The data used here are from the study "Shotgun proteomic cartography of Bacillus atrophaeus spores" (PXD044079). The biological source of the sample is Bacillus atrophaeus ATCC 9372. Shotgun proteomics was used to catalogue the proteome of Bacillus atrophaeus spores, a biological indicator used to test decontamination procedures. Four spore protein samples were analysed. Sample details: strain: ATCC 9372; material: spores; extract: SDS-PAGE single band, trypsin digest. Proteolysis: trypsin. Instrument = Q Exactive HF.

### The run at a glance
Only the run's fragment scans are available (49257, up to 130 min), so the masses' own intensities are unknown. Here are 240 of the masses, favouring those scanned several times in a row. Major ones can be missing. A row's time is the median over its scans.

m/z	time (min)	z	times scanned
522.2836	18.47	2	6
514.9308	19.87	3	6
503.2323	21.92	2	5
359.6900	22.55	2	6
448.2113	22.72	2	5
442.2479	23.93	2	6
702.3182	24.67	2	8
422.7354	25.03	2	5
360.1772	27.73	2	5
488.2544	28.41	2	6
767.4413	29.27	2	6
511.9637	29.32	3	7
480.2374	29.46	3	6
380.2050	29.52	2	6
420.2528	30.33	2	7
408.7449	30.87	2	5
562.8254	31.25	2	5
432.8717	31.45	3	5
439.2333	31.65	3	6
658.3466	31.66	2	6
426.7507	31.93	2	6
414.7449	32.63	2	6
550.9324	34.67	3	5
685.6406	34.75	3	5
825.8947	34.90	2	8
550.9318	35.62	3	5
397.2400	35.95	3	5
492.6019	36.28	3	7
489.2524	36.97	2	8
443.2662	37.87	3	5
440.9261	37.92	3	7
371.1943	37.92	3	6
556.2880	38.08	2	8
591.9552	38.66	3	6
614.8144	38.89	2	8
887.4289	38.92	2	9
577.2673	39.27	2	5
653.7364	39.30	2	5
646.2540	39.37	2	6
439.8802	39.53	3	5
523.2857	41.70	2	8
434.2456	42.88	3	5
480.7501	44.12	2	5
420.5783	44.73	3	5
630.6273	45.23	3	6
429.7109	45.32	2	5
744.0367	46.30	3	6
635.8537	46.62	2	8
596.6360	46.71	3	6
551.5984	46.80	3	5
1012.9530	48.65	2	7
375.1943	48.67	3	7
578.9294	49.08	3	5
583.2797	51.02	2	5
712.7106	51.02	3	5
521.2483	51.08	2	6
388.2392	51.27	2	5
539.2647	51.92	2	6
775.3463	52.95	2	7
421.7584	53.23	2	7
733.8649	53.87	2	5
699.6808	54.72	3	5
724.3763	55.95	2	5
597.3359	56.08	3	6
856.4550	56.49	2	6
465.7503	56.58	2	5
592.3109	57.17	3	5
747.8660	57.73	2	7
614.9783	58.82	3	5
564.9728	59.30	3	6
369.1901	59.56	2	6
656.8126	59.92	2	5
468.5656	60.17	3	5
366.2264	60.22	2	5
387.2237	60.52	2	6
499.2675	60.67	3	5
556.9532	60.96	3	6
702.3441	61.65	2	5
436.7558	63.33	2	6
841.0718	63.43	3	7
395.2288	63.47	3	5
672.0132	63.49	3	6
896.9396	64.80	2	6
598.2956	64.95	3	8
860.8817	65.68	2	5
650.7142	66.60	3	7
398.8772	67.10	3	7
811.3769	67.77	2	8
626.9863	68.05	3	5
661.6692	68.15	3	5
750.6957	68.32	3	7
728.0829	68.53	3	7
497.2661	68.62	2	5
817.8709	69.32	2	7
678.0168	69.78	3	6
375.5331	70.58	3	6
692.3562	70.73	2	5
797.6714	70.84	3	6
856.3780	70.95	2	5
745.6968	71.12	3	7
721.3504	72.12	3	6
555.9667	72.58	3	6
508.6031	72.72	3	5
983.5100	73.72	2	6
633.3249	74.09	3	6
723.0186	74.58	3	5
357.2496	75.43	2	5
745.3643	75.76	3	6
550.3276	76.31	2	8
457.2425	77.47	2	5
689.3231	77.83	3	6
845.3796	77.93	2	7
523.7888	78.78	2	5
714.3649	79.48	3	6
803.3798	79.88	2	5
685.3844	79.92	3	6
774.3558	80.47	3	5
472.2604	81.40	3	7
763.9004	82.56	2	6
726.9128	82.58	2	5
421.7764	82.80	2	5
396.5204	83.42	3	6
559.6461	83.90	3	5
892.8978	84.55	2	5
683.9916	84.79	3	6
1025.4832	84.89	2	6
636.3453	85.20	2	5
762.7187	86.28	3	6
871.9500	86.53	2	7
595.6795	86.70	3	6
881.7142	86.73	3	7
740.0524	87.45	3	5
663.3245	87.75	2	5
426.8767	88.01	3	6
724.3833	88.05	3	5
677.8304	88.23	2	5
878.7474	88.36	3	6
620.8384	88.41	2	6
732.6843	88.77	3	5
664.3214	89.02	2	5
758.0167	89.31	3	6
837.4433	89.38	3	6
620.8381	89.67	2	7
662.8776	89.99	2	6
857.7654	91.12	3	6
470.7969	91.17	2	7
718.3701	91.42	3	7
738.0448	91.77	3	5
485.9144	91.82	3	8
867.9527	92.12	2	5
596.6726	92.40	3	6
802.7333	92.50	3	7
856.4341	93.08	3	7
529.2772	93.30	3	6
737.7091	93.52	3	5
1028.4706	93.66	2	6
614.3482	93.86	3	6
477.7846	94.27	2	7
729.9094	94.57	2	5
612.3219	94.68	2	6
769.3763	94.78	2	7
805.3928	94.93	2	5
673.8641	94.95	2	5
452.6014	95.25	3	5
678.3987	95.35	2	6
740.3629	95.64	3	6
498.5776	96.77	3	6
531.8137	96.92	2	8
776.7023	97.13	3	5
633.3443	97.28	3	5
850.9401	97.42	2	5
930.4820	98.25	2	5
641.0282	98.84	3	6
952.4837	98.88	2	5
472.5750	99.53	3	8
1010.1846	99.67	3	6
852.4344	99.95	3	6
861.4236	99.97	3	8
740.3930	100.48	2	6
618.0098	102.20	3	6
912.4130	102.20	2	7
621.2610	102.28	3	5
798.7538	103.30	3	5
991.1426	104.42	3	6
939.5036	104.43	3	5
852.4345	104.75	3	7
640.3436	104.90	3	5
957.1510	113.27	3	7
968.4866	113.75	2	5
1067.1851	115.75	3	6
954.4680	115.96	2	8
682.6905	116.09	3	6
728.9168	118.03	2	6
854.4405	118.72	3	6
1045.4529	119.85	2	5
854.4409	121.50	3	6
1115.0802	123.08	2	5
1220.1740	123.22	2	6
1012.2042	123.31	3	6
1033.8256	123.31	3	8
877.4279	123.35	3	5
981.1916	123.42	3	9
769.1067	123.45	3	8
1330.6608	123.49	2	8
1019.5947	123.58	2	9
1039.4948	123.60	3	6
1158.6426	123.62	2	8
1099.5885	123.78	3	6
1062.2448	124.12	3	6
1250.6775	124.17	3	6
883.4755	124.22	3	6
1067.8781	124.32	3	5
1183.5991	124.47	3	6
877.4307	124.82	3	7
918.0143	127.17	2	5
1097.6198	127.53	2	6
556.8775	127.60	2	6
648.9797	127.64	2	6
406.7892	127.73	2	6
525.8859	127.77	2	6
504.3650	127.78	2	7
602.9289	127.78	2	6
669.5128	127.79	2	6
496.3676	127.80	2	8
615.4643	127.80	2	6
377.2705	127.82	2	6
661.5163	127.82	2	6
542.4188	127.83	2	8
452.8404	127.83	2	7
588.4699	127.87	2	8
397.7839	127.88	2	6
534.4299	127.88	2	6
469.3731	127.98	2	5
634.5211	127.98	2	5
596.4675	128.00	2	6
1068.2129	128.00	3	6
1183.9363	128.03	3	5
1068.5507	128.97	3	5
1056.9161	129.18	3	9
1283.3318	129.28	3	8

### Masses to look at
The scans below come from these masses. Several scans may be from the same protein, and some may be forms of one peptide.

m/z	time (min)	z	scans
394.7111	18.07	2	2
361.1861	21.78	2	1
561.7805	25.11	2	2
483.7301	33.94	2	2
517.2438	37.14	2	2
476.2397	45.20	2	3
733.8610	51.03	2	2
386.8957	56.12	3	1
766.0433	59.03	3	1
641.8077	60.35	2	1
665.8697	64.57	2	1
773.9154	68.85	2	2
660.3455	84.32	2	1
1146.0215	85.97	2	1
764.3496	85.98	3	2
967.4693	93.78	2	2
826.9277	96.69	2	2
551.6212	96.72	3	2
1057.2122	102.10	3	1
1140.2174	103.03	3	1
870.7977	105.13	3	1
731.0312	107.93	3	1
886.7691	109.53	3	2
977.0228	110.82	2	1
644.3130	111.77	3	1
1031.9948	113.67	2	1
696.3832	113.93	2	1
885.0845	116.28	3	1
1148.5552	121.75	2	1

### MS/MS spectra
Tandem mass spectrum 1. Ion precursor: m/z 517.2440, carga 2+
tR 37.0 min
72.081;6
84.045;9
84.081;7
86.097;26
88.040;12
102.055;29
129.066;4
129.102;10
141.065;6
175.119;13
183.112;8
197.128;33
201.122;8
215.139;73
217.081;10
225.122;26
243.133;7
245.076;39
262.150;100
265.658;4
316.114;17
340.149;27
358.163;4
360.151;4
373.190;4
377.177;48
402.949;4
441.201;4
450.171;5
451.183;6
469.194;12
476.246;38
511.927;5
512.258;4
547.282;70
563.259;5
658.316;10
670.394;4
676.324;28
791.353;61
Interpreted peaks: [(175.119, "y1 +R"), (262.150, "y2 +S"), (377.177, "y3 +D"), (476.246, "y4 +V"), (547.282, "y5 +A"), (676.324, "y6 +E"), (791.353, "y7 +D"), (243.133, "b2 +EL"), (358.163, "b3 +D"), (360.151, "y3-NH3"), (658.316, "y6-H2O"), (225.122, "b2-H2O"), (340.149, "b3-H2O"), (469.194, "b4-H2O"), (102.055, "a1"), (215.139, "a2"), (217.081, "int(DE-CO)"), (245.076, "int(DE)"), (316.114, "int(DEA)"), (72.081, "immonium V"), (84.045, "immonium E-H2O"), (86.097, "immonium L/I"), (88.040, "immonium D")]
Best candidate: ELDEAVDSR
Match confidence: almost certain

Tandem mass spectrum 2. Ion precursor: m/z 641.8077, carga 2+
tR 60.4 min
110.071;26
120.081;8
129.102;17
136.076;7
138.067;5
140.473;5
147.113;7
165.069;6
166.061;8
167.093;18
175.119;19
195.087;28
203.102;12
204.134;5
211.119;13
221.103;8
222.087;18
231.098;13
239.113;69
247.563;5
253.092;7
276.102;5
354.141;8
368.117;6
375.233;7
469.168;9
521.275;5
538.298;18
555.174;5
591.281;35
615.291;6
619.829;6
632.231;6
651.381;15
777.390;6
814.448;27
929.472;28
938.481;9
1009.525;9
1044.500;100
Interpreted peaks: [(175.119, "y1 +R"), (375.233, "y3 +SL"), (538.298, "y4 +Y"), (651.381, "y5 +I"), (814.448, "y6 +Y"), (929.472, "y7 +D"), (1044.500, "y8 +D"), (591.281, "y9^2+ +H"), (239.113, "b2 +TH"), (354.141, "b3 +D"), (469.168, "b4 +D"), (632.231, "b5 +Y"), (521.275, "y4-NH3"), (221.103, "b2-H2O"), (211.119, "a2"), (253.092, "int(HD)"), (368.117, "int(HDD)"), (110.071, "immonium H"), (136.076, "immonium Y")]
Best candidate: THDDYIYSLR
Match confidence: almost certain

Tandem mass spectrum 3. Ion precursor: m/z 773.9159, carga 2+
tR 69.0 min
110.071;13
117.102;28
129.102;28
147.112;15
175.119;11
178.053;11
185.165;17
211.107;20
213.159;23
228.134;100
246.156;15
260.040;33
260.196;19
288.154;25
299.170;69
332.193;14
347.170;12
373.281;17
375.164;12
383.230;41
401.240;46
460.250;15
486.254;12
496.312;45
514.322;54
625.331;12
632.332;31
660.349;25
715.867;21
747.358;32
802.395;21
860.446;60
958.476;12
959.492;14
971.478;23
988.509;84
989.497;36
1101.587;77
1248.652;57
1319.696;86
Interpreted peaks: [(175.119, "y1 +R"), (246.156, "y2 +A"), (632.332, "y5 +EEK"), (747.358, "y6 +D"), (860.446, "y7 +L"), (988.509, "y8 +Q"), (1101.587, "y9 +L"), (1248.652, "y10 +F"), (1319.696, "y11 +A"), (660.349, "y11^2+"), (228.134, "b2 +VQ"), (299.170, "b3 +A"), (971.478, "y8-NH3"), (715.867, "y12-NH3^2+"), (211.107, "b2-NH3"), (347.170, "int(QAF)")]
Best candidate: VQAFLQLDEEKAR
Match confidence: almost certain

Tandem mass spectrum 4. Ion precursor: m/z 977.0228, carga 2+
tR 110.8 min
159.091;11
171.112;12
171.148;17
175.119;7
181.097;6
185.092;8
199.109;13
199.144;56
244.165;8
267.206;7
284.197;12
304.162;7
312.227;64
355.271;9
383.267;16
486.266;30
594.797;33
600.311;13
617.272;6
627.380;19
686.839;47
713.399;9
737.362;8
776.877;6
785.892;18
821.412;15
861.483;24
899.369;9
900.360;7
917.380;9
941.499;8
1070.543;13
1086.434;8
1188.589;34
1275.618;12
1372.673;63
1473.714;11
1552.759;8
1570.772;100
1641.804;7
Interpreted peaks: [(175.119, "y1 +R"), (304.162, "y2 +E"), (627.380, "y5 +PLI"), (861.483, "y7 +SF"), (1188.589, "y10 +PDD"), (594.797, "y10^2+"), (1275.618, "y11 +S"), (1372.673, "y12 +P"), (686.839, "y12^2+"), (1473.714, "y13 +T"), (737.362, "y13^2+"), (1570.772, "y14 +P"), (785.892, "y14^2+"), (1641.804, "y15 +A"), (821.412, "y15^2+"), (199.144, "b2 +VV"), (312.227, "b3 +L"), (383.267, "b4 +A"), (1552.759, "y14-H2O"), (776.877, "y14-H2O^2+"), (171.148, "a2"), (355.271, "a4"), (171.112, "int(PT-CO)"), (181.097, "int(PT-H2O)"), (185.092, "int(PS)"), (199.109, "int(PT)"), (284.197, "int(VLA)")]
Best candidate: VVLAPTPSPDDSFPLIER
Match confidence: almost certain

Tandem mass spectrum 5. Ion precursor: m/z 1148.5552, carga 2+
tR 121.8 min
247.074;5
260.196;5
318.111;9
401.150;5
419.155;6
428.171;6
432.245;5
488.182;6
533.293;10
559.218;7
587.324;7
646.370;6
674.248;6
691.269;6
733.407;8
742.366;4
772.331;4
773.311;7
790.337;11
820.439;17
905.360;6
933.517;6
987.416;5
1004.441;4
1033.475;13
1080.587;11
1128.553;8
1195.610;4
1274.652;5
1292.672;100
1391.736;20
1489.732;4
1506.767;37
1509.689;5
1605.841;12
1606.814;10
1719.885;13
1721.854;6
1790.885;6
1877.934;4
Interpreted peaks: [(260.196, "y2 +IK"), (432.245, "y4 +GD"), (533.293, "y5 +T"), (646.370, "y6 +L"), (733.407, "y7 +S"), (820.439, "y8 +S"), (933.517, "y9 +L"), (1080.587, "y10 +F"), (1195.610, "y11 +D"), (1292.672, "y12 +P"), (1391.736, "y13 +V"), (1506.767, "y14 +D"), (1605.841, "y15 +V"), (1719.885, "y16 +N"), (1790.885, "y17 +A"), (1877.934, "y18 +S"), (247.074, "b2 +MD"), (318.111, "b3 +A"), (419.155, "b4 +T"), (691.269, "b7 +SAN"), (790.337, "b8 +V"), (905.360, "b9 +D"), (1004.441, "b10 +V"), (1274.652, "y12-H2O"), (1489.732, "y14-NH3"), (401.150, "b4-H2O"), (488.182, "b5-H2O"), (559.218, "b6-H2O"), (674.248, "b7-NH3"), (772.331, "b8-H2O"), (773.311, "b8-NH3"), (987.416, "b10-NH3")]
Best candidate: MDATSANVDVPDFLSSLTGDIK
Match confidence: almost certain

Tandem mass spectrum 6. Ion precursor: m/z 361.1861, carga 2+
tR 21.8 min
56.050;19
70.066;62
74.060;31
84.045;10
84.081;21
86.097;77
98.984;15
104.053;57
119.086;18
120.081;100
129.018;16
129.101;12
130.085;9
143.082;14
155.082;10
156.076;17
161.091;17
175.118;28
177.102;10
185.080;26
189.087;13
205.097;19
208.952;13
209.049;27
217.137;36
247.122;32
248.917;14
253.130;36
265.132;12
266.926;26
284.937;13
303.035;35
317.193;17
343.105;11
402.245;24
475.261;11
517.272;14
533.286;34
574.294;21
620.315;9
Interpreted peaks: [(175.118, "y1 +R"), (317.193, "y3 +AA"), (517.272, "y5 +AE"), (574.294, "y6 +G"), (205.097, "b2 +FG"), (177.102, "a2"), (84.045, "immonium E-H2O"), (120.081, "immonium F")]
Best candidate: FGAEAAR
Match confidence: almost certain

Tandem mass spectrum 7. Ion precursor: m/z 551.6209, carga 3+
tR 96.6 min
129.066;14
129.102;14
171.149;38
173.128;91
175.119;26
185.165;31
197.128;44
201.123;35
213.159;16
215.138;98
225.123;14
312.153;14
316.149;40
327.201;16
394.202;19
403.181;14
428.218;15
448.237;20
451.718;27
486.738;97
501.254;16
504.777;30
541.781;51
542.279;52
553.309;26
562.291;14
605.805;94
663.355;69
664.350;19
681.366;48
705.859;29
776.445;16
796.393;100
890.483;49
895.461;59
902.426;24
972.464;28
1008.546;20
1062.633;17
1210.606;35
Interpreted peaks: [(175.119, "y1 +R"), (553.309, "y4 +SYK"), (681.366, "y5 +Q"), (796.393, "y6 +D"), (895.461, "y7 +V"), (448.237, "y7^2+"), (1008.546, "y8 +L"), (504.777, "y8^2+"), (562.291, "y9^2+ +D"), (1210.606, "y10 +S"), (605.805, "y10^2+"), (705.859, "y12^2+ +SI"), (663.355, "y5-H2O"), (225.123, "b2-H2O"), (312.153, "b3-H2O"), (215.138, "a2"), (173.128, "int(IS-CO)"), (185.165, "int(LV-CO)"), (201.123, "int(IS)"), (213.159, "int(LV)"), (316.149, "int(ISD)"), (403.181, "int(SISD)")]
Best candidate: EISISDLVDQSYKR
Match confidence: almost certain

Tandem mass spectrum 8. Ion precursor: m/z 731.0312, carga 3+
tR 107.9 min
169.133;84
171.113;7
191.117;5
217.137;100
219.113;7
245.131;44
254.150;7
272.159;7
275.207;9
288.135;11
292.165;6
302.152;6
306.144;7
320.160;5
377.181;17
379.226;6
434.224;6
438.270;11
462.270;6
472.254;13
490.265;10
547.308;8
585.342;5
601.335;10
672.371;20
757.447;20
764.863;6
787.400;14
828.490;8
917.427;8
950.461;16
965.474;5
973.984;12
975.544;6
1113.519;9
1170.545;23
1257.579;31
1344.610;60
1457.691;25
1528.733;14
Interpreted peaks: [(275.207, "y2 +KK"), (438.270, "y3 +Y"), (601.335, "y4 +Y"), (672.371, "y5 +A"), (787.400, "y6 +D"), (950.461, "y7 +Y"), (1113.519, "y8 +Y"), (1170.545, "y9 +G"), (1257.579, "y10 +S"), (1344.610, "y11 +S"), (1457.691, "y12 +L"), (1528.733, "y13 +A"), (764.863, "y13^2+"), (973.984, "y17^2+"), (245.131, "b2 +IM"), (965.474, "y17-NH3^2+"), (217.137, "a2"), (171.113, "int(LG)"), (191.117, "int(FA-CO)"), (219.113, "int(FA)"), (254.150, "int(LGT-H2O)"), (272.159, "int(LGT)"), (288.135, "int(GTF-H2O)"), (292.165, "int(YK)"), (302.152, "int(MLG)"), (306.144, "int(GTF)"), (320.160, "int(TFA)"), (377.181, "int(GTFA)")]
Best candidate: IMLGTFALSSGYYDAYYKK
Match confidence: almost certain

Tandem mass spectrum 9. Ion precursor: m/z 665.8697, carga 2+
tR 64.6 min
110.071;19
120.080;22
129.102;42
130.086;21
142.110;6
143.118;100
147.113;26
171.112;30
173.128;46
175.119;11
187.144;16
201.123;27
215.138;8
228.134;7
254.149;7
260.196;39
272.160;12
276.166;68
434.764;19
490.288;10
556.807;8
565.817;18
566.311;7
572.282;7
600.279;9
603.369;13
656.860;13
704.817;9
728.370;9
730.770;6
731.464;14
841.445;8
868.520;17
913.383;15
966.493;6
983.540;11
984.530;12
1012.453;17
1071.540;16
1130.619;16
Interpreted peaks: [(147.113, "y1 +K"), (260.196, "y2 +L"), (490.288, "y4 +TE"), (603.369, "y5 +I"), (731.464, "y6 +K"), (868.520, "y7 +H"), (434.764, "y7^2+"), (983.540, "y8 +D"), (1130.619, "y9 +F"), (565.817, "y9^2+"), (201.123, "b2 +SL"), (600.279, "b5 +FDH"), (728.370, "b6 +K"), (841.445, "b7 +I"), (1071.540, "b9 +TE"), (129.102, "y1-H2O"), (130.086, "y1-NH3"), (556.807, "y9-H2O^2+"), (173.128, "a2"), (572.282, "a5"), (656.860, "precursor-H2O^2+"), (187.144, "int(IT-CO)"), (215.138, "int(IT)"), (110.071, "immonium H"), (120.080, "immonium F")]
Best candidate: SLFDHKITELK
Match confidence: almost certain

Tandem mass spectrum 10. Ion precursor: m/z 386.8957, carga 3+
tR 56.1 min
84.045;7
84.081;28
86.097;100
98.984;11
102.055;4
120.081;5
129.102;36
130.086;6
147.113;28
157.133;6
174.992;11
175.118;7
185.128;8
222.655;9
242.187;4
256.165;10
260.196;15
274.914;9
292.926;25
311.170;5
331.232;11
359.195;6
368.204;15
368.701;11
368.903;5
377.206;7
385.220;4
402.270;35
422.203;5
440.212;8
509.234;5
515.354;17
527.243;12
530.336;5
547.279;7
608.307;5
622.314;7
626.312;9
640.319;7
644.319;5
Interpreted peaks: [(147.113, "y1 +K"), (260.196, "y2 +L"), (331.232, "y3 +A"), (402.270, "y4 +A"), (515.354, "y5 +L"), (644.319, "b6"), (129.102, "y1-H2O"), (130.086, "y1-NH3"), (242.187, "y2-H2O"), (311.170, "b3-H2O"), (440.212, "b4-H2O"), (527.243, "b5-H2O"), (626.312, "b6-H2O"), (102.055, "a1"), (157.133, "int(LA-CO)"), (185.128, "int(LA)"), (256.165, "int(LAA)"), (84.045, "immonium E-H2O"), (84.081, "immonium K-NH3"), (86.097, "immonium L/I")]
Best candidate: EAKESVLAALK
Match confidence: almost certain

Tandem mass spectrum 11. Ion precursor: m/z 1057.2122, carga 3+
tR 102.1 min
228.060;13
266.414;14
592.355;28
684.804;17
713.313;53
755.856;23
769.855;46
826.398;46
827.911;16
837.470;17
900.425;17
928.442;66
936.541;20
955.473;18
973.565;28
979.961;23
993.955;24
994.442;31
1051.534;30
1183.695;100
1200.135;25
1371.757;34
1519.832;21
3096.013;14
Interpreted peaks: [(973.565, "y9"), (1183.695, "y11 +PI"), (592.355, "y11^2+"), (1371.757, "y13 +GM"), (684.804, "b12^2+"), (713.313, "b13^2+ +G"), (769.855, "b14^2+ +L"), (826.398, "b15^2+ +L"), (928.442, "b17^2+ +FG"), (993.955, "b18^2+ +M"), (1051.534, "precursor-NH3^3+")]
Best candidate: ELDEAVDSRSEHGLLFGMPIGVKDNIVTK
Match confidence: highly likely

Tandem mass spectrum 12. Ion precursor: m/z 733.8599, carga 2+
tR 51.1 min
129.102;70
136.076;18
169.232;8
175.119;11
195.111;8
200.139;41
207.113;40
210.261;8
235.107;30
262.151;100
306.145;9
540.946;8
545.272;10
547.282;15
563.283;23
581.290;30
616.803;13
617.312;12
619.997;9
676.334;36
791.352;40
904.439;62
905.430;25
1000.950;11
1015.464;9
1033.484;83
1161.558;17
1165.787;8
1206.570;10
Compared with scan 1, this peptide measures about 433.23 Da heavier. The peaks in common include that scan's y1, y2, y5, y6 and y7.
Interpreted peaks: [(175.119, "y1 +R"), (262.151, "y2 +S"), (547.282, "y5 +AVD"), (676.334, "y6 +E"), (791.352, "y7 +D"), (904.439, "y8 +L"), (1033.484, "y9 +E"), (1161.558, "y10 +K"), (581.290, "y10^2+"), (616.803, "y11^2+ +A"), (235.107, "b2 +AY"), (306.145, "b3 +A"), (563.283, "b5 +KE"), (1015.464, "y9-H2O"), (545.272, "b5-H2O"), (207.113, "a2"), (200.139, "int(AK)"), (136.076, "immonium Y")]
Best candidate: AYAKELDEAVDSR
Match confidence: almost certain

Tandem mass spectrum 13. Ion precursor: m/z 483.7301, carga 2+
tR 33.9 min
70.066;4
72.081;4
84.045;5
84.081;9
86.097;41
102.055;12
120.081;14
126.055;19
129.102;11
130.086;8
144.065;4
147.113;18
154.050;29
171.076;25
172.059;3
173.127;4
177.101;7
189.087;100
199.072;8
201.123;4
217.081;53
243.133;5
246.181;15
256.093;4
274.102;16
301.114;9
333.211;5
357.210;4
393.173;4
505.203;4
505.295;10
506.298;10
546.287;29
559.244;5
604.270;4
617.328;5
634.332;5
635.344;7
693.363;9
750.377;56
Interpreted peaks: [(147.113, "y1 +K"), (246.181, "y2 +V"), (546.287, "y5 +GNE"), (750.377, "y7 +GF"), (217.081, "b2 +SE"), (274.102, "b3 +G"), (129.102, "y1-H2O"), (130.086, "y1-NH3"), (357.210, "y3-H2O"), (199.072, "b2-H2O"), (256.093, "b3-H2O"), (189.087, "a2"), (301.114, "int(GNE)"), (72.081, "immonium V"), (84.045, "immonium E-H2O"), (84.081, "immonium K-NH3"), (102.055, "immonium E"), (120.081, "immonium F")]
Best candidate: SEGFGNEVK
Match confidence: almost certain

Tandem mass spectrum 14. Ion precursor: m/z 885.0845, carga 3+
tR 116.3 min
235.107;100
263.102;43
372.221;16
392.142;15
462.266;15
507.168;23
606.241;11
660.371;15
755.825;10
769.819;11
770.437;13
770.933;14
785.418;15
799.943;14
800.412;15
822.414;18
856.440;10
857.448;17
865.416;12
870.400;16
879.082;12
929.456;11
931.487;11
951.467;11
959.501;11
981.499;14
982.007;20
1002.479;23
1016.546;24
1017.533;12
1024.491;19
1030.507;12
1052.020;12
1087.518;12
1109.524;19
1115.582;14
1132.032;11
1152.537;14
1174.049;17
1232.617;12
Interpreted peaks: [(462.266, "y4"), (660.371, "y6 +PT"), (959.501, "y9 +PTT"), (1016.546, "y10 +G"), (822.414, "y15^2+"), (1024.491, "y18^2+ +FEK"), (263.102, "b2 +DF"), (392.142, "b3 +E"), (507.168, "b4 +D"), (606.241, "b5 +V"), (769.819, "b12^2+"), (235.107, "a2"), (879.082, "precursor-H2O^3+")]
Best candidate: DFEDVFEKYDVIVGPTTPTPAFK, carrying a calcium ion in place of two protons (+37.947 Da) at an undetermined site
Match confidence: about even

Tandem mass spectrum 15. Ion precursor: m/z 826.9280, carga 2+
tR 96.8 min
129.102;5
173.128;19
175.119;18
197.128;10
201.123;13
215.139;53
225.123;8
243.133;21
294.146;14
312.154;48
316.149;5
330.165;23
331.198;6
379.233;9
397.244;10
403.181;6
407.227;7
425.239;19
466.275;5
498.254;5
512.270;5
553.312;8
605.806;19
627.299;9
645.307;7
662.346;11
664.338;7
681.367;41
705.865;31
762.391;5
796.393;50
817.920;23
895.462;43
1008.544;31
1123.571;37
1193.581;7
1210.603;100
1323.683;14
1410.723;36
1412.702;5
Same neutral mass as scan 7, in a different charge state and at about the same time. The peaks in common include scan 7's y4, y5, y6, y7, y8, y10, y10^2+ and y12^2+.
Interpreted peaks: [(175.119, "y1 +R"), (466.275, "y3 +YK"), (553.312, "y4 +S"), (681.367, "y5 +Q"), (796.393, "y6 +D"), (895.462, "y7 +V"), (1008.544, "y8 +L"), (1123.571, "y9 +D"), (1210.603, "y10 +S"), (605.806, "y10^2+"), (1323.683, "y11 +I"), (662.346, "y11^2+"), (1410.723, "y12 +S"), (705.865, "y12^2+"), (243.133, "b2 +EI"), (330.165, "b3 +S"), (645.307, "b6 +ISD"), (664.338, "y5-NH3"), (1193.581, "y10-NH3"), (225.123, "b2-H2O"), (312.154, "b3-H2O"), (425.239, "b4-H2O"), (512.270, "b5-H2O"), (627.299, "b6-H2O"), (215.139, "a2"), (817.920, "precursor-H2O^2+"), (173.128, "int(IS-CO)"), (201.123, "int(IS)"), (316.149, "int(ISD)"), (403.181, "int(SISD)")]
Best candidate: EISISDLVDQSYKR
Match confidence: almost certain

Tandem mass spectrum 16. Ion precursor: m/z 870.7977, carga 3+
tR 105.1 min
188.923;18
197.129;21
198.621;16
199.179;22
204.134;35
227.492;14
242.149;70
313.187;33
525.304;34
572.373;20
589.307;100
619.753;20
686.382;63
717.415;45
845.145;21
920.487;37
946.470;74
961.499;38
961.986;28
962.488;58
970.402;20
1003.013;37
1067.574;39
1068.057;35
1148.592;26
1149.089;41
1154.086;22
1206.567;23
Interpreted peaks: [(204.134, "y2 +GK"), (686.382, "y7"), (920.487, "y9 +SF"), (1148.592, "y11 +ID"), (946.470, "y17^2+"), (1003.013, "y18^2+ +I"), (242.149, "b3 +GLA"), (313.187, "b4 +A"), (961.986, "b17^2+"), (962.488, "b17^2+ isotope")]
Best candidate: GLAAYKIPDRVEFIDSFPQTGVGK at M+2
Match confidence: highly likely

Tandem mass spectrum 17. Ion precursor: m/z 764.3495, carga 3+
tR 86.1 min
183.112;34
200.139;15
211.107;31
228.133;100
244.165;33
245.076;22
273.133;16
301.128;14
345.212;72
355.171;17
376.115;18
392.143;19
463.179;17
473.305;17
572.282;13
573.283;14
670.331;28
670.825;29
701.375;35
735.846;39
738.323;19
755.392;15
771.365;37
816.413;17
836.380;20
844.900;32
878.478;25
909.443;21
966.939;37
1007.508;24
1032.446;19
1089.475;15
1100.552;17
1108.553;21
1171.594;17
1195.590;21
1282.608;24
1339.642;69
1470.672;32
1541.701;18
Interpreted peaks: [(345.212, "y3 +PTK"), (473.305, "y4 +K"), (878.478, "y8"), (1007.508, "y9 +E"), (1108.553, "y10 +T"), (1195.590, "y11 +S"), (1282.608, "y12 +S"), (1339.642, "y13 +G"), (670.331, "y13^2+"), (1470.672, "y14 +M"), (735.846, "y14^2+"), (1541.701, "y15 +A"), (771.365, "y15^2+"), (844.900, "y16^2+ +F"), (966.939, "y18^2+ +DE"), (1032.446, "y19^2+ +M"), (1089.475, "y20^2+ +N"), (228.133, "b2 +LN"), (836.380, "y16-NH3^2+"), (211.107, "b2-NH3"), (200.139, "a2"), (245.076, "int(DE)"), (376.115, "int(MDE)"), (392.143, "int(DEF)"), (463.179, "int(DEFA)")]
Best candidate: LNMDEFAMGSSTENSGFKPTK
Match confidence: almost certain

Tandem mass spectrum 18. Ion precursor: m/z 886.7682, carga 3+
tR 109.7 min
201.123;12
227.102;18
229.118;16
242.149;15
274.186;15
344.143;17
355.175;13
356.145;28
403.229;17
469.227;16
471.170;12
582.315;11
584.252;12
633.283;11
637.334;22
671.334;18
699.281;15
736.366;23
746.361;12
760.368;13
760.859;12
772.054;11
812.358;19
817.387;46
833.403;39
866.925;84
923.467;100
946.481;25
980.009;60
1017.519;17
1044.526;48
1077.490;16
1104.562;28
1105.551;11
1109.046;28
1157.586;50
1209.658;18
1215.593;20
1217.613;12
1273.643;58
Interpreted peaks: [(274.186, "y2 +VR"), (403.229, "y3 +E"), (1077.490, "y9"), (760.368, "y13^2+"), (817.387, "y14^2+ +N"), (866.925, "y15^2+ +V"), (923.467, "y16^2+ +I"), (980.009, "y17^2+ +L"), (1044.526, "y18^2+ +E"), (1109.046, "y19^2+ +E"), (1157.586, "y20^2+ +P"), (772.054, "y20^3+"), (229.118, "b2 +LD"), (344.143, "b3 +D"), (699.281, "b6 +PEE"), (812.358, "b7 +L"), (1215.593, "y10-H2O"), (201.123, "a2"), (227.102, "int(PE)"), (356.145, "int(PEE)"), (469.227, "int(PEEL)"), (471.170, "int(DPEE)"), (582.315, "int(PEELI)")]
Best candidate: LDDPEELIVNTQGRPMSPFDEVR at M+1
Match confidence: almost certain

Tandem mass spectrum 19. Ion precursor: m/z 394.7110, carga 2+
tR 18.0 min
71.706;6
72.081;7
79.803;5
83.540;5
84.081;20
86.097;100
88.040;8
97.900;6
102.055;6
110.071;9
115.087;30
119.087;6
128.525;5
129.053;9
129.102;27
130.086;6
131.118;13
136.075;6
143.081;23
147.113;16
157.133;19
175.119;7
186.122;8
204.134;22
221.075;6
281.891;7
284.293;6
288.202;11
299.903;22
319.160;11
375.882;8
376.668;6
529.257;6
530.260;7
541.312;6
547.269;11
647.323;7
Interpreted peaks: [(147.113, "y1 +K"), (204.134, "y2 +G"), (319.160, "y3 +D"), (547.269, "y5 +EV"), (129.102, "y1-H2O"), (130.086, "y1-NH3"), (186.122, "y2-H2O"), (529.257, "y5-H2O"), (72.081, "immonium V"), (84.081, "immonium K-NH3"), (86.097, "immonium L/I"), (88.040, "immonium D"), (102.055, "immonium E")]
Best candidate: IQEVDGK
Match confidence: highly likely

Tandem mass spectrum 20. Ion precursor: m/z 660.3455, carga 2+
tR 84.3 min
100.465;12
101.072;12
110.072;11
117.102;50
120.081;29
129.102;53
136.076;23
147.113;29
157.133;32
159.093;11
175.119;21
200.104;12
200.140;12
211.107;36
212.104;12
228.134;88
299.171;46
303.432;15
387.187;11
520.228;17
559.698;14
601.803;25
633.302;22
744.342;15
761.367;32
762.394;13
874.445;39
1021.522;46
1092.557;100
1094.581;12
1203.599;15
Compared with scan 3, the neutral mass is about 227.14 Da lighter. Shared peaks include scan 3's b2 and b3. Shifted by that mass: scan 3's y6 to 520.228 (y4 here), y7 to 633.302 (y5 here), y8 to 761.367 (y6 here), y9 to 874.445 (y7 here), y10 to 1021.522 (y8 here).
Interpreted peaks: [(147.113, "y1 +K"), (520.228, "y4 +DEE"), (633.302, "y5 +L"), (761.367, "y6 +Q"), (874.445, "y7 +L"), (1021.522, "y8 +F"), (1092.557, "y9 +A"), (228.134, "b2 +VQ"), (299.171, "b3 +A"), (129.102, "y1-H2O"), (387.187, "y3-H2O"), (744.342, "y6-NH3"), (1203.599, "y10-NH3"), (601.803, "y10-H2O^2+"), (211.107, "b2-NH3"), (200.140, "a2"), (200.104, "int(QA)"), (101.072, "immonium Q"), (120.081, "immonium F")]
Best candidate: VQAFLQLDEEK
Match confidence: almost certain

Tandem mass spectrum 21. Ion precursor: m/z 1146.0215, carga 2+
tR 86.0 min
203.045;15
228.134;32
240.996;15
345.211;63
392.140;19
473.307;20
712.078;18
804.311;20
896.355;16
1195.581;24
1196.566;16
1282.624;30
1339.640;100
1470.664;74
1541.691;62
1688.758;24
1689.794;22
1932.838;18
The same neutral mass as scan 17, at another charge and at about the same time. Shared peaks include scan 17's b2, y3, y4, y11, y12, y13, y14 and y15.
Interpreted peaks: [(345.211, "y3 +PTK"), (473.307, "y4 +K"), (1195.581, "y11"), (1282.624, "y12 +S"), (1339.640, "y13 +G"), (1470.664, "y14 +M"), (1541.691, "y15 +A"), (1688.758, "y16 +F"), (1932.838, "y18 +DE"), (228.134, "b2 +LN"), (804.311, "b7-NH3"), (392.140, "int(DEF)")]
Best candidate: LNMDEFAMGSSTENSGFKPTK
Match confidence: highly likely

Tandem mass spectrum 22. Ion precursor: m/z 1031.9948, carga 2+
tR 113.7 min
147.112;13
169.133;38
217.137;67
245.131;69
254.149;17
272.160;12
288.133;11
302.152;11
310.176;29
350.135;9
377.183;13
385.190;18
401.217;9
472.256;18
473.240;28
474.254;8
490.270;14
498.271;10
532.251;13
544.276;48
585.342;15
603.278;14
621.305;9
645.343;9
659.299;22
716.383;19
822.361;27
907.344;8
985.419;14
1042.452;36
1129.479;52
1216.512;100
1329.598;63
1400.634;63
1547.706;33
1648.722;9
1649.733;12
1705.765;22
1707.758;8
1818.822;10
Relative to scan 8, the neutral mass is about 128.10 Da lighter. The peaks in common include scan 8's b2. Moved by the same mass: scan 8's y2 to 147.112 (y1 here), y3 to 310.176 (y2 here), y4 to 473.240 (y3 here), y5 to 544.276 (y4 here), y6 to 659.299 (y5 here).
Interpreted peaks: [(147.112, "y1 +K"), (310.176, "y2 +Y"), (473.240, "y3 +Y"), (544.276, "y4 +A"), (659.299, "y5 +D"), (822.361, "y6 +Y"), (985.419, "y7 +Y"), (1042.452, "y8 +G"), (1129.479, "y9 +S"), (1216.512, "y10 +S"), (1329.598, "y11 +L"), (1400.634, "y12 +A"), (1547.706, "y13 +F"), (1648.722, "y14 +T"), (1705.765, "y15 +G"), (245.131, "b2 +IM"), (498.271, "b5-H2O"), (645.343, "b6-H2O"), (716.383, "b7-H2O"), (217.137, "a2"), (254.149, "int(LGT-H2O)"), (272.160, "int(LGT)"), (302.152, "int(MLG)"), (350.135, "int(YDA)"), (377.183, "int(GTFA)"), (1649.733, "y14 isotope")]
Best candidate: IMLGTFALSSGYYDAYYK
Match confidence: almost certain

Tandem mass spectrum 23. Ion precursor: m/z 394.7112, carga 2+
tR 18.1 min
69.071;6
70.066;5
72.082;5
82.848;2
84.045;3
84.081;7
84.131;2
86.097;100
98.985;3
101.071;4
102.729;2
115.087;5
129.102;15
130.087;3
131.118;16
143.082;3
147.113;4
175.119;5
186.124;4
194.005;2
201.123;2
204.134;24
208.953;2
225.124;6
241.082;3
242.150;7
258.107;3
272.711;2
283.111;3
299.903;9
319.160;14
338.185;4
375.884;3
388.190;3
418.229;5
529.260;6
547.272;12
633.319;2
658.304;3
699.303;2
Same precursor as scan 19 and at about the same time. Recurring here: scan 19's y1, y2, y3 and y5.
Interpreted peaks: [(147.113, "y1 +K"), (204.134, "y2 +G"), (319.160, "y3 +D"), (418.229, "y4 +V"), (547.272, "y5 +E"), (242.150, "b2 +IQ"), (129.102, "y1-H2O"), (130.087, "y1-NH3"), (186.124, "y2-H2O"), (529.260, "y5-H2O"), (658.304, "y6-NH3"), (225.124, "b2-NH3"), (258.107, "int(QE)"), (72.082, "immonium V"), (84.045, "immonium E-H2O"), (84.081, "immonium K-NH3"), (86.097, "immonium L/I"), (101.071, "immonium Q")]
Best candidate: IQEVDGK
Match confidence: almost certain

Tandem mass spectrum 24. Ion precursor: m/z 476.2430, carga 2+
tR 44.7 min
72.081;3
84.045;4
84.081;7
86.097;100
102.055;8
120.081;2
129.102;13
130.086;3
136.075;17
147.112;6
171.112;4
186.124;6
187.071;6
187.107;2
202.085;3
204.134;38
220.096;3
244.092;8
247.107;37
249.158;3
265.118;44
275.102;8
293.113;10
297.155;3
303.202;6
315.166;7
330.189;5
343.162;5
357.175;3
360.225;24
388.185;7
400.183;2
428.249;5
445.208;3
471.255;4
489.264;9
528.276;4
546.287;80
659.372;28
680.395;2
Interpreted peaks: [(147.112, "y1 +K"), (204.134, "y2 +G"), (303.202, "y3 +V"), (360.225, "y4 +G"), (489.264, "y5 +E"), (546.287, "y6 +G"), (659.372, "y7 +L"), (330.189, "y7^2+"), (293.113, "b2 +EY"), (129.102, "y1-H2O"), (130.086, "y1-NH3"), (186.124, "y2-H2O"), (187.107, "y2-NH3"), (471.255, "y5-H2O"), (528.276, "y6-H2O"), (275.102, "b2-H2O"), (388.185, "b3-H2O"), (445.208, "b4-H2O"), (102.055, "a1"), (265.118, "a2"), (171.112, "int(LG)"), (187.071, "int(GE)"), (244.092, "int(GEG)"), (343.162, "int(GEGV)"), (357.175, "int(LGEG)"), (72.081, "immonium V"), (84.045, "immonium E-H2O"), (84.081, "immonium K-NH3"), (86.097, "immonium L/I"), (136.075, "immonium Y")]
Best candidate: EYLGEGVGK
Match confidence: almost certain

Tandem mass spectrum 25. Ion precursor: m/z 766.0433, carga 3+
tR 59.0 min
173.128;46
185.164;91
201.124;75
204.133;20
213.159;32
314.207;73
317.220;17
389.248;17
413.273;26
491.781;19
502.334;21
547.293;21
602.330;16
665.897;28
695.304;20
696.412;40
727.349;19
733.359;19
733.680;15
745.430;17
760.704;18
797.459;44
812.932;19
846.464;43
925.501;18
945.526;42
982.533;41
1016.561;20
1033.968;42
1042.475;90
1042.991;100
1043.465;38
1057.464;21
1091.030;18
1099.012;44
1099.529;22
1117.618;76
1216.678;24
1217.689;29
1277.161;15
Interpreted peaks: [(389.248, "y3 +LTR"), (502.334, "y4 +L"), (696.412, "y6 +GH"), (797.459, "y7 +T"), (925.501, "y8 +Q"), (982.533, "y9 +G"), (491.781, "y9^2+"), (1042.475, "y18^2+"), (1099.012, "y19^2+ +L"), (213.159, "b2 +VL"), (1057.464, "b9"), (547.293, "y10-NH3^2+"), (1033.968, "y18-NH3^2+"), (185.164, "a2")]
Best candidate: VLDDDDREVEQGQTGHLLTR
Match confidence: highly likely
Likely also present: TVIVTAVTGKNELGK (2+), giving b2 201.124, y2 204.133, b3 314.207, b4 413.273, y8 846.464, y9 945.526, y10 1016.561, y11 1117.618, y12 1216.678

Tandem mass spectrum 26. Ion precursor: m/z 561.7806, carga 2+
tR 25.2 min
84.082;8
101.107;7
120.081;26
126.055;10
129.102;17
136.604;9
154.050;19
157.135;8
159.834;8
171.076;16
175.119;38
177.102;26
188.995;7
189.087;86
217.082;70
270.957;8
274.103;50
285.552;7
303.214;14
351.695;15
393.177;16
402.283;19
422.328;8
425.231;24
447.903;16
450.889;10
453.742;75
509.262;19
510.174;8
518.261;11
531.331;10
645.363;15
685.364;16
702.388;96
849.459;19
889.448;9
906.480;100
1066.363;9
Compared with scan 13, this peptide measures about 156.10 Da heavier. The peaks in common include scan 13's b2 and b3. Shifted by that mass: that scan's y1 to 303.214 (y2 here), y2 to 402.283 (y3 here), y5 to 702.388 (y6 here), y7 to 906.480 (y8 here).
Interpreted peaks: [(175.119, "y1 +R"), (303.214, "y2 +K"), (402.283, "y3 +V"), (531.331, "y4 +E"), (645.363, "y5 +N"), (702.388, "y6 +G"), (351.695, "y6^2+"), (849.459, "y7 +F"), (425.231, "y7^2+"), (906.480, "y8 +G"), (453.742, "y8^2+"), (518.261, "y9^2+ +E"), (217.082, "b2 +SE"), (274.103, "b3 +G"), (685.364, "y6-NH3"), (889.448, "y8-NH3"), (509.262, "y9-H2O^2+"), (189.087, "a2"), (84.082, "immonium K-NH3"), (101.107, "immonium K"), (120.081, "immonium F")]
Best candidate: SEGFGNEVKR
Match confidence: almost certain

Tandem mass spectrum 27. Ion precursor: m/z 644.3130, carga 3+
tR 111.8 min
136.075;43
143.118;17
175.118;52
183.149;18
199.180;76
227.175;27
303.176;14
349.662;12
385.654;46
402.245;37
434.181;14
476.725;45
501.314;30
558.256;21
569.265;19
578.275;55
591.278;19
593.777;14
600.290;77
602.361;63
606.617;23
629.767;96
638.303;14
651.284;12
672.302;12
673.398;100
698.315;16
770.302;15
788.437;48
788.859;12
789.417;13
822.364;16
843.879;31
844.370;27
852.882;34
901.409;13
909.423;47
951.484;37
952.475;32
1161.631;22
Interpreted peaks: [(175.118, "y1 +R"), (303.176, "y2 +Q"), (402.245, "y3 +V"), (501.314, "y4 +V"), (602.361, "y5 +T"), (673.398, "y6 +A"), (951.484, "y8 +YD"), (1161.631, "y10 +PI"), (852.882, "y14^2+"), (909.423, "y15^2+ +L"), (606.617, "y15^3+"), (227.175, "b2 +IL"), (770.302, "b6"), (843.879, "y14-H2O^2+"), (844.370, "y14-NH3^2+"), (199.180, "a2"), (638.303, "precursor-H2O^3+"), (136.075, "immonium Y")]
Best candidate: ILENFDPIYDATVVQR plus a calcium ion in place of two protons (+37.947 Da), site not determined
Match confidence: highly likely

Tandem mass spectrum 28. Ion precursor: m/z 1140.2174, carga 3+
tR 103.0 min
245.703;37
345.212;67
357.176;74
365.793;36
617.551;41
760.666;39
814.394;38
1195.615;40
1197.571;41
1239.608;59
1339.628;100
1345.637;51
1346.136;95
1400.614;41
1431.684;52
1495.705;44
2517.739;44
Interpreted peaks: [(345.212, "y3 +PTK"), (1345.637, "y25^2+"), (357.176, "b3 +LQD"), (1346.136, "y25^2+ isotope")]
Best candidate: LQDAEAVTIGKLNMDEFAMGSSTENSGFKPTK at M+2
Match confidence: about even
Lower-ranked matches: LQDAEAVTIGKLN(+0.98)MDEFAMGSSTENSGFKPTK at M+1 - less likely
The 1 Da shift has two readings: isotope or deamidation.

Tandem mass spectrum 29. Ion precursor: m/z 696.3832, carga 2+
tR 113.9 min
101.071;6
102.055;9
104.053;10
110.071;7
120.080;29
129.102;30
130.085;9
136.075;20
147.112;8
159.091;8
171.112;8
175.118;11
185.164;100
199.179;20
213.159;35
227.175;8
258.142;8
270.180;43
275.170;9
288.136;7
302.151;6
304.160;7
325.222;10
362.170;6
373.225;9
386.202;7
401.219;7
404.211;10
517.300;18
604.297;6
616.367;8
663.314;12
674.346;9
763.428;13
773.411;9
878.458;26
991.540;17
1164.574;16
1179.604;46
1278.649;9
Interpreted peaks: [(147.112, "y1 +K"), (275.170, "y2 +Q"), (404.211, "y3 +E"), (517.300, "y4 +L"), (616.367, "y5 +V"), (763.428, "y6 +F"), (878.458, "y7 +D"), (991.540, "y8 +I"), (1179.604, "y10 +GM"), (213.159, "b2 +IV"), (270.180, "b3 +G"), (401.219, "b4 +M"), (129.102, "y1-H2O"), (130.085, "y1-NH3"), (258.142, "y2-NH3"), (386.202, "y3-H2O"), (185.164, "a2"), (373.225, "a4"), (288.136, "int(VGM)"), (302.151, "int(GMI)"), (362.170, "int(DFV)"), (101.071, "immonium Q"), (102.055, "immonium E"), (104.053, "immonium M"), (120.080, "immonium F")]
Best candidate: IVGMIDFVLEQK
Match confidence: almost certain

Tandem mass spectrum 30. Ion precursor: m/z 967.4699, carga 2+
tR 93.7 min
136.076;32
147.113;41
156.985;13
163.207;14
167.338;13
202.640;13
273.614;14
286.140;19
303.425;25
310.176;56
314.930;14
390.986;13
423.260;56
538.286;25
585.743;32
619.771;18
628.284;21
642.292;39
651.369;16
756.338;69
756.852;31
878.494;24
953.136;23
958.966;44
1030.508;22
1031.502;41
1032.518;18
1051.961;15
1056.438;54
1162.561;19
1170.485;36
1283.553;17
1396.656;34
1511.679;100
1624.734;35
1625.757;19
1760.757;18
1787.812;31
Interpreted peaks: [(147.113, "y1 +K"), (310.176, "y2 +Y"), (423.260, "y3 +L"), (538.286, "y4 +D"), (651.369, "y5 +L"), (878.494, "y7 +NL"), (756.338, "b6"), (1056.438, "b9 +NAD"), (1170.485, "b10 +N"), (585.743, "b10^2+"), (1283.553, "b11 +L"), (642.292, "b11^2+"), (1396.656, "b12 +L"), (1511.679, "b13 +D"), (1624.734, "b14 +L"), (1787.812, "b15 +Y"), (958.966, "precursor-NH3^2+"), (136.076, "immonium Y")]
Best candidate: YGYRTDNADNLLDLYK
Match confidence: almost certain

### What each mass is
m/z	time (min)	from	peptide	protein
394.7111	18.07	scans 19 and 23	IQEVDGK	gatA
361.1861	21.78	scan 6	FGAEAAR	2,3-dihydroxybenzoate-AMP ligase (A0ABN3ZDB6)
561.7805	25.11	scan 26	SEGFGNEVKR	gatA
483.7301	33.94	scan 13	SEGFGNEVK	gatA
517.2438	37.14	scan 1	ELDEAVDSR	gatA
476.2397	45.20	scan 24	EYLGEGVGK	gatA
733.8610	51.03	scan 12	AYAKELDEAVDSR	gatA
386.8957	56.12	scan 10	EAKESVLAALK	gatA
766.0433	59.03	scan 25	VLDDDDREVEQGQTGHLLTR	2,3-dihydroxybenzoate-AMP ligase (A0ABN3ZDB6)
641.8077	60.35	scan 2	THDDYIYSLR	2,3-dihydroxybenzoate-AMP ligase (A0ABN3ZDB6)
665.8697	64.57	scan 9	SLFDHKITELK	gatA
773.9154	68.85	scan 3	VQAFLQLDEEKAR	gatA
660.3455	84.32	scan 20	VQAFLQLDEEK	gatA
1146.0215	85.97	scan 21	LNMDEFAMGSSTENSGFKPTK	gatA
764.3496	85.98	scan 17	LNMDEFAMGSSTENSGFKPTK	gatA
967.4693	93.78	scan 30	YGYRTDNADNLLDLYK	gatA
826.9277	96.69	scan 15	EISISDLVDQSYKR	gatA
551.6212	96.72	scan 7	EISISDLVDQSYKR	gatA
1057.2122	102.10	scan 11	ELDEAVDSRSEHGLLFGMPIGVKDNIVTK	gatA
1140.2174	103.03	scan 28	LQDAEAVTIGKLNMDEFAMGSSTENSGFKPTK at M+2 (only a guess)	gatA, if the peptide is right
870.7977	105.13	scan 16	GLAAYKIPDRVEFIDSFPQTGVGK at M+2	2,3-dihydroxybenzoate-AMP ligase (A0ABN3ZDB6)
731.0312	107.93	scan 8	IMLGTFALSSGYYDAYYKK	gatA
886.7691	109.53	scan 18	LDDPEELIVNTQGRPMSPFDEVR at M+1	2,3-dihydroxybenzoate-AMP ligase (A0ABN3ZDB6)
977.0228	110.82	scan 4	VVLAPTPSPDDSFPLIER	2,3-dihydroxybenzoate-AMP ligase (A0ABN3ZDB6)
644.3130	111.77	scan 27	ILENFDPIYDATVVQR plus a calcium ion in place of two protons (+37.947 Da), site not determined	gatA
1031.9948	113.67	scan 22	IMLGTFALSSGYYDAYYK	gatA
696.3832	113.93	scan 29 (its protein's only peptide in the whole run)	IVGMIDFVLEQK	YbfE (A0ABN3ZL29) (rests on one peptide)
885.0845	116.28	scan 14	DFEDVFEKYDVIVGPTTPTPAFK plus a calcium ion in place of two protons (+37.947 Da), site not determined (only a guess)	gatA, if the peptide is right
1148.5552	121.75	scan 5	MDATSANVDVPDFLSSLTGDIK	gatA

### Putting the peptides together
- Scans 1, 3, 5, 7, 8, 9, 10, 11, 12, 13, 15, 17, 19, 20, 21, 22, 23, 24, 26, 27 and 30: 18 peptides of Glutamyl-tRNA(Gln) amidotransferase subunit A (gatA, A0ABM5LTF3). These scans cover residues 2-12, 19-85, 95-110, 122-142, 236-257, 266-285, 329-344, 348-357 and 359-377 of its 485 residues. Scans 14 and 28 may belong here too.
- Scans 2, 4, 6, 16, 18 and 25: 6 peptides of 2,3-dihydroxybenzoate-AMP ligase (BATR1942_13810, A0ABN3ZDB6). These scans cover residues 203-212, 253-270, 310-316, 342-384 and 496-519 of its 542 residues.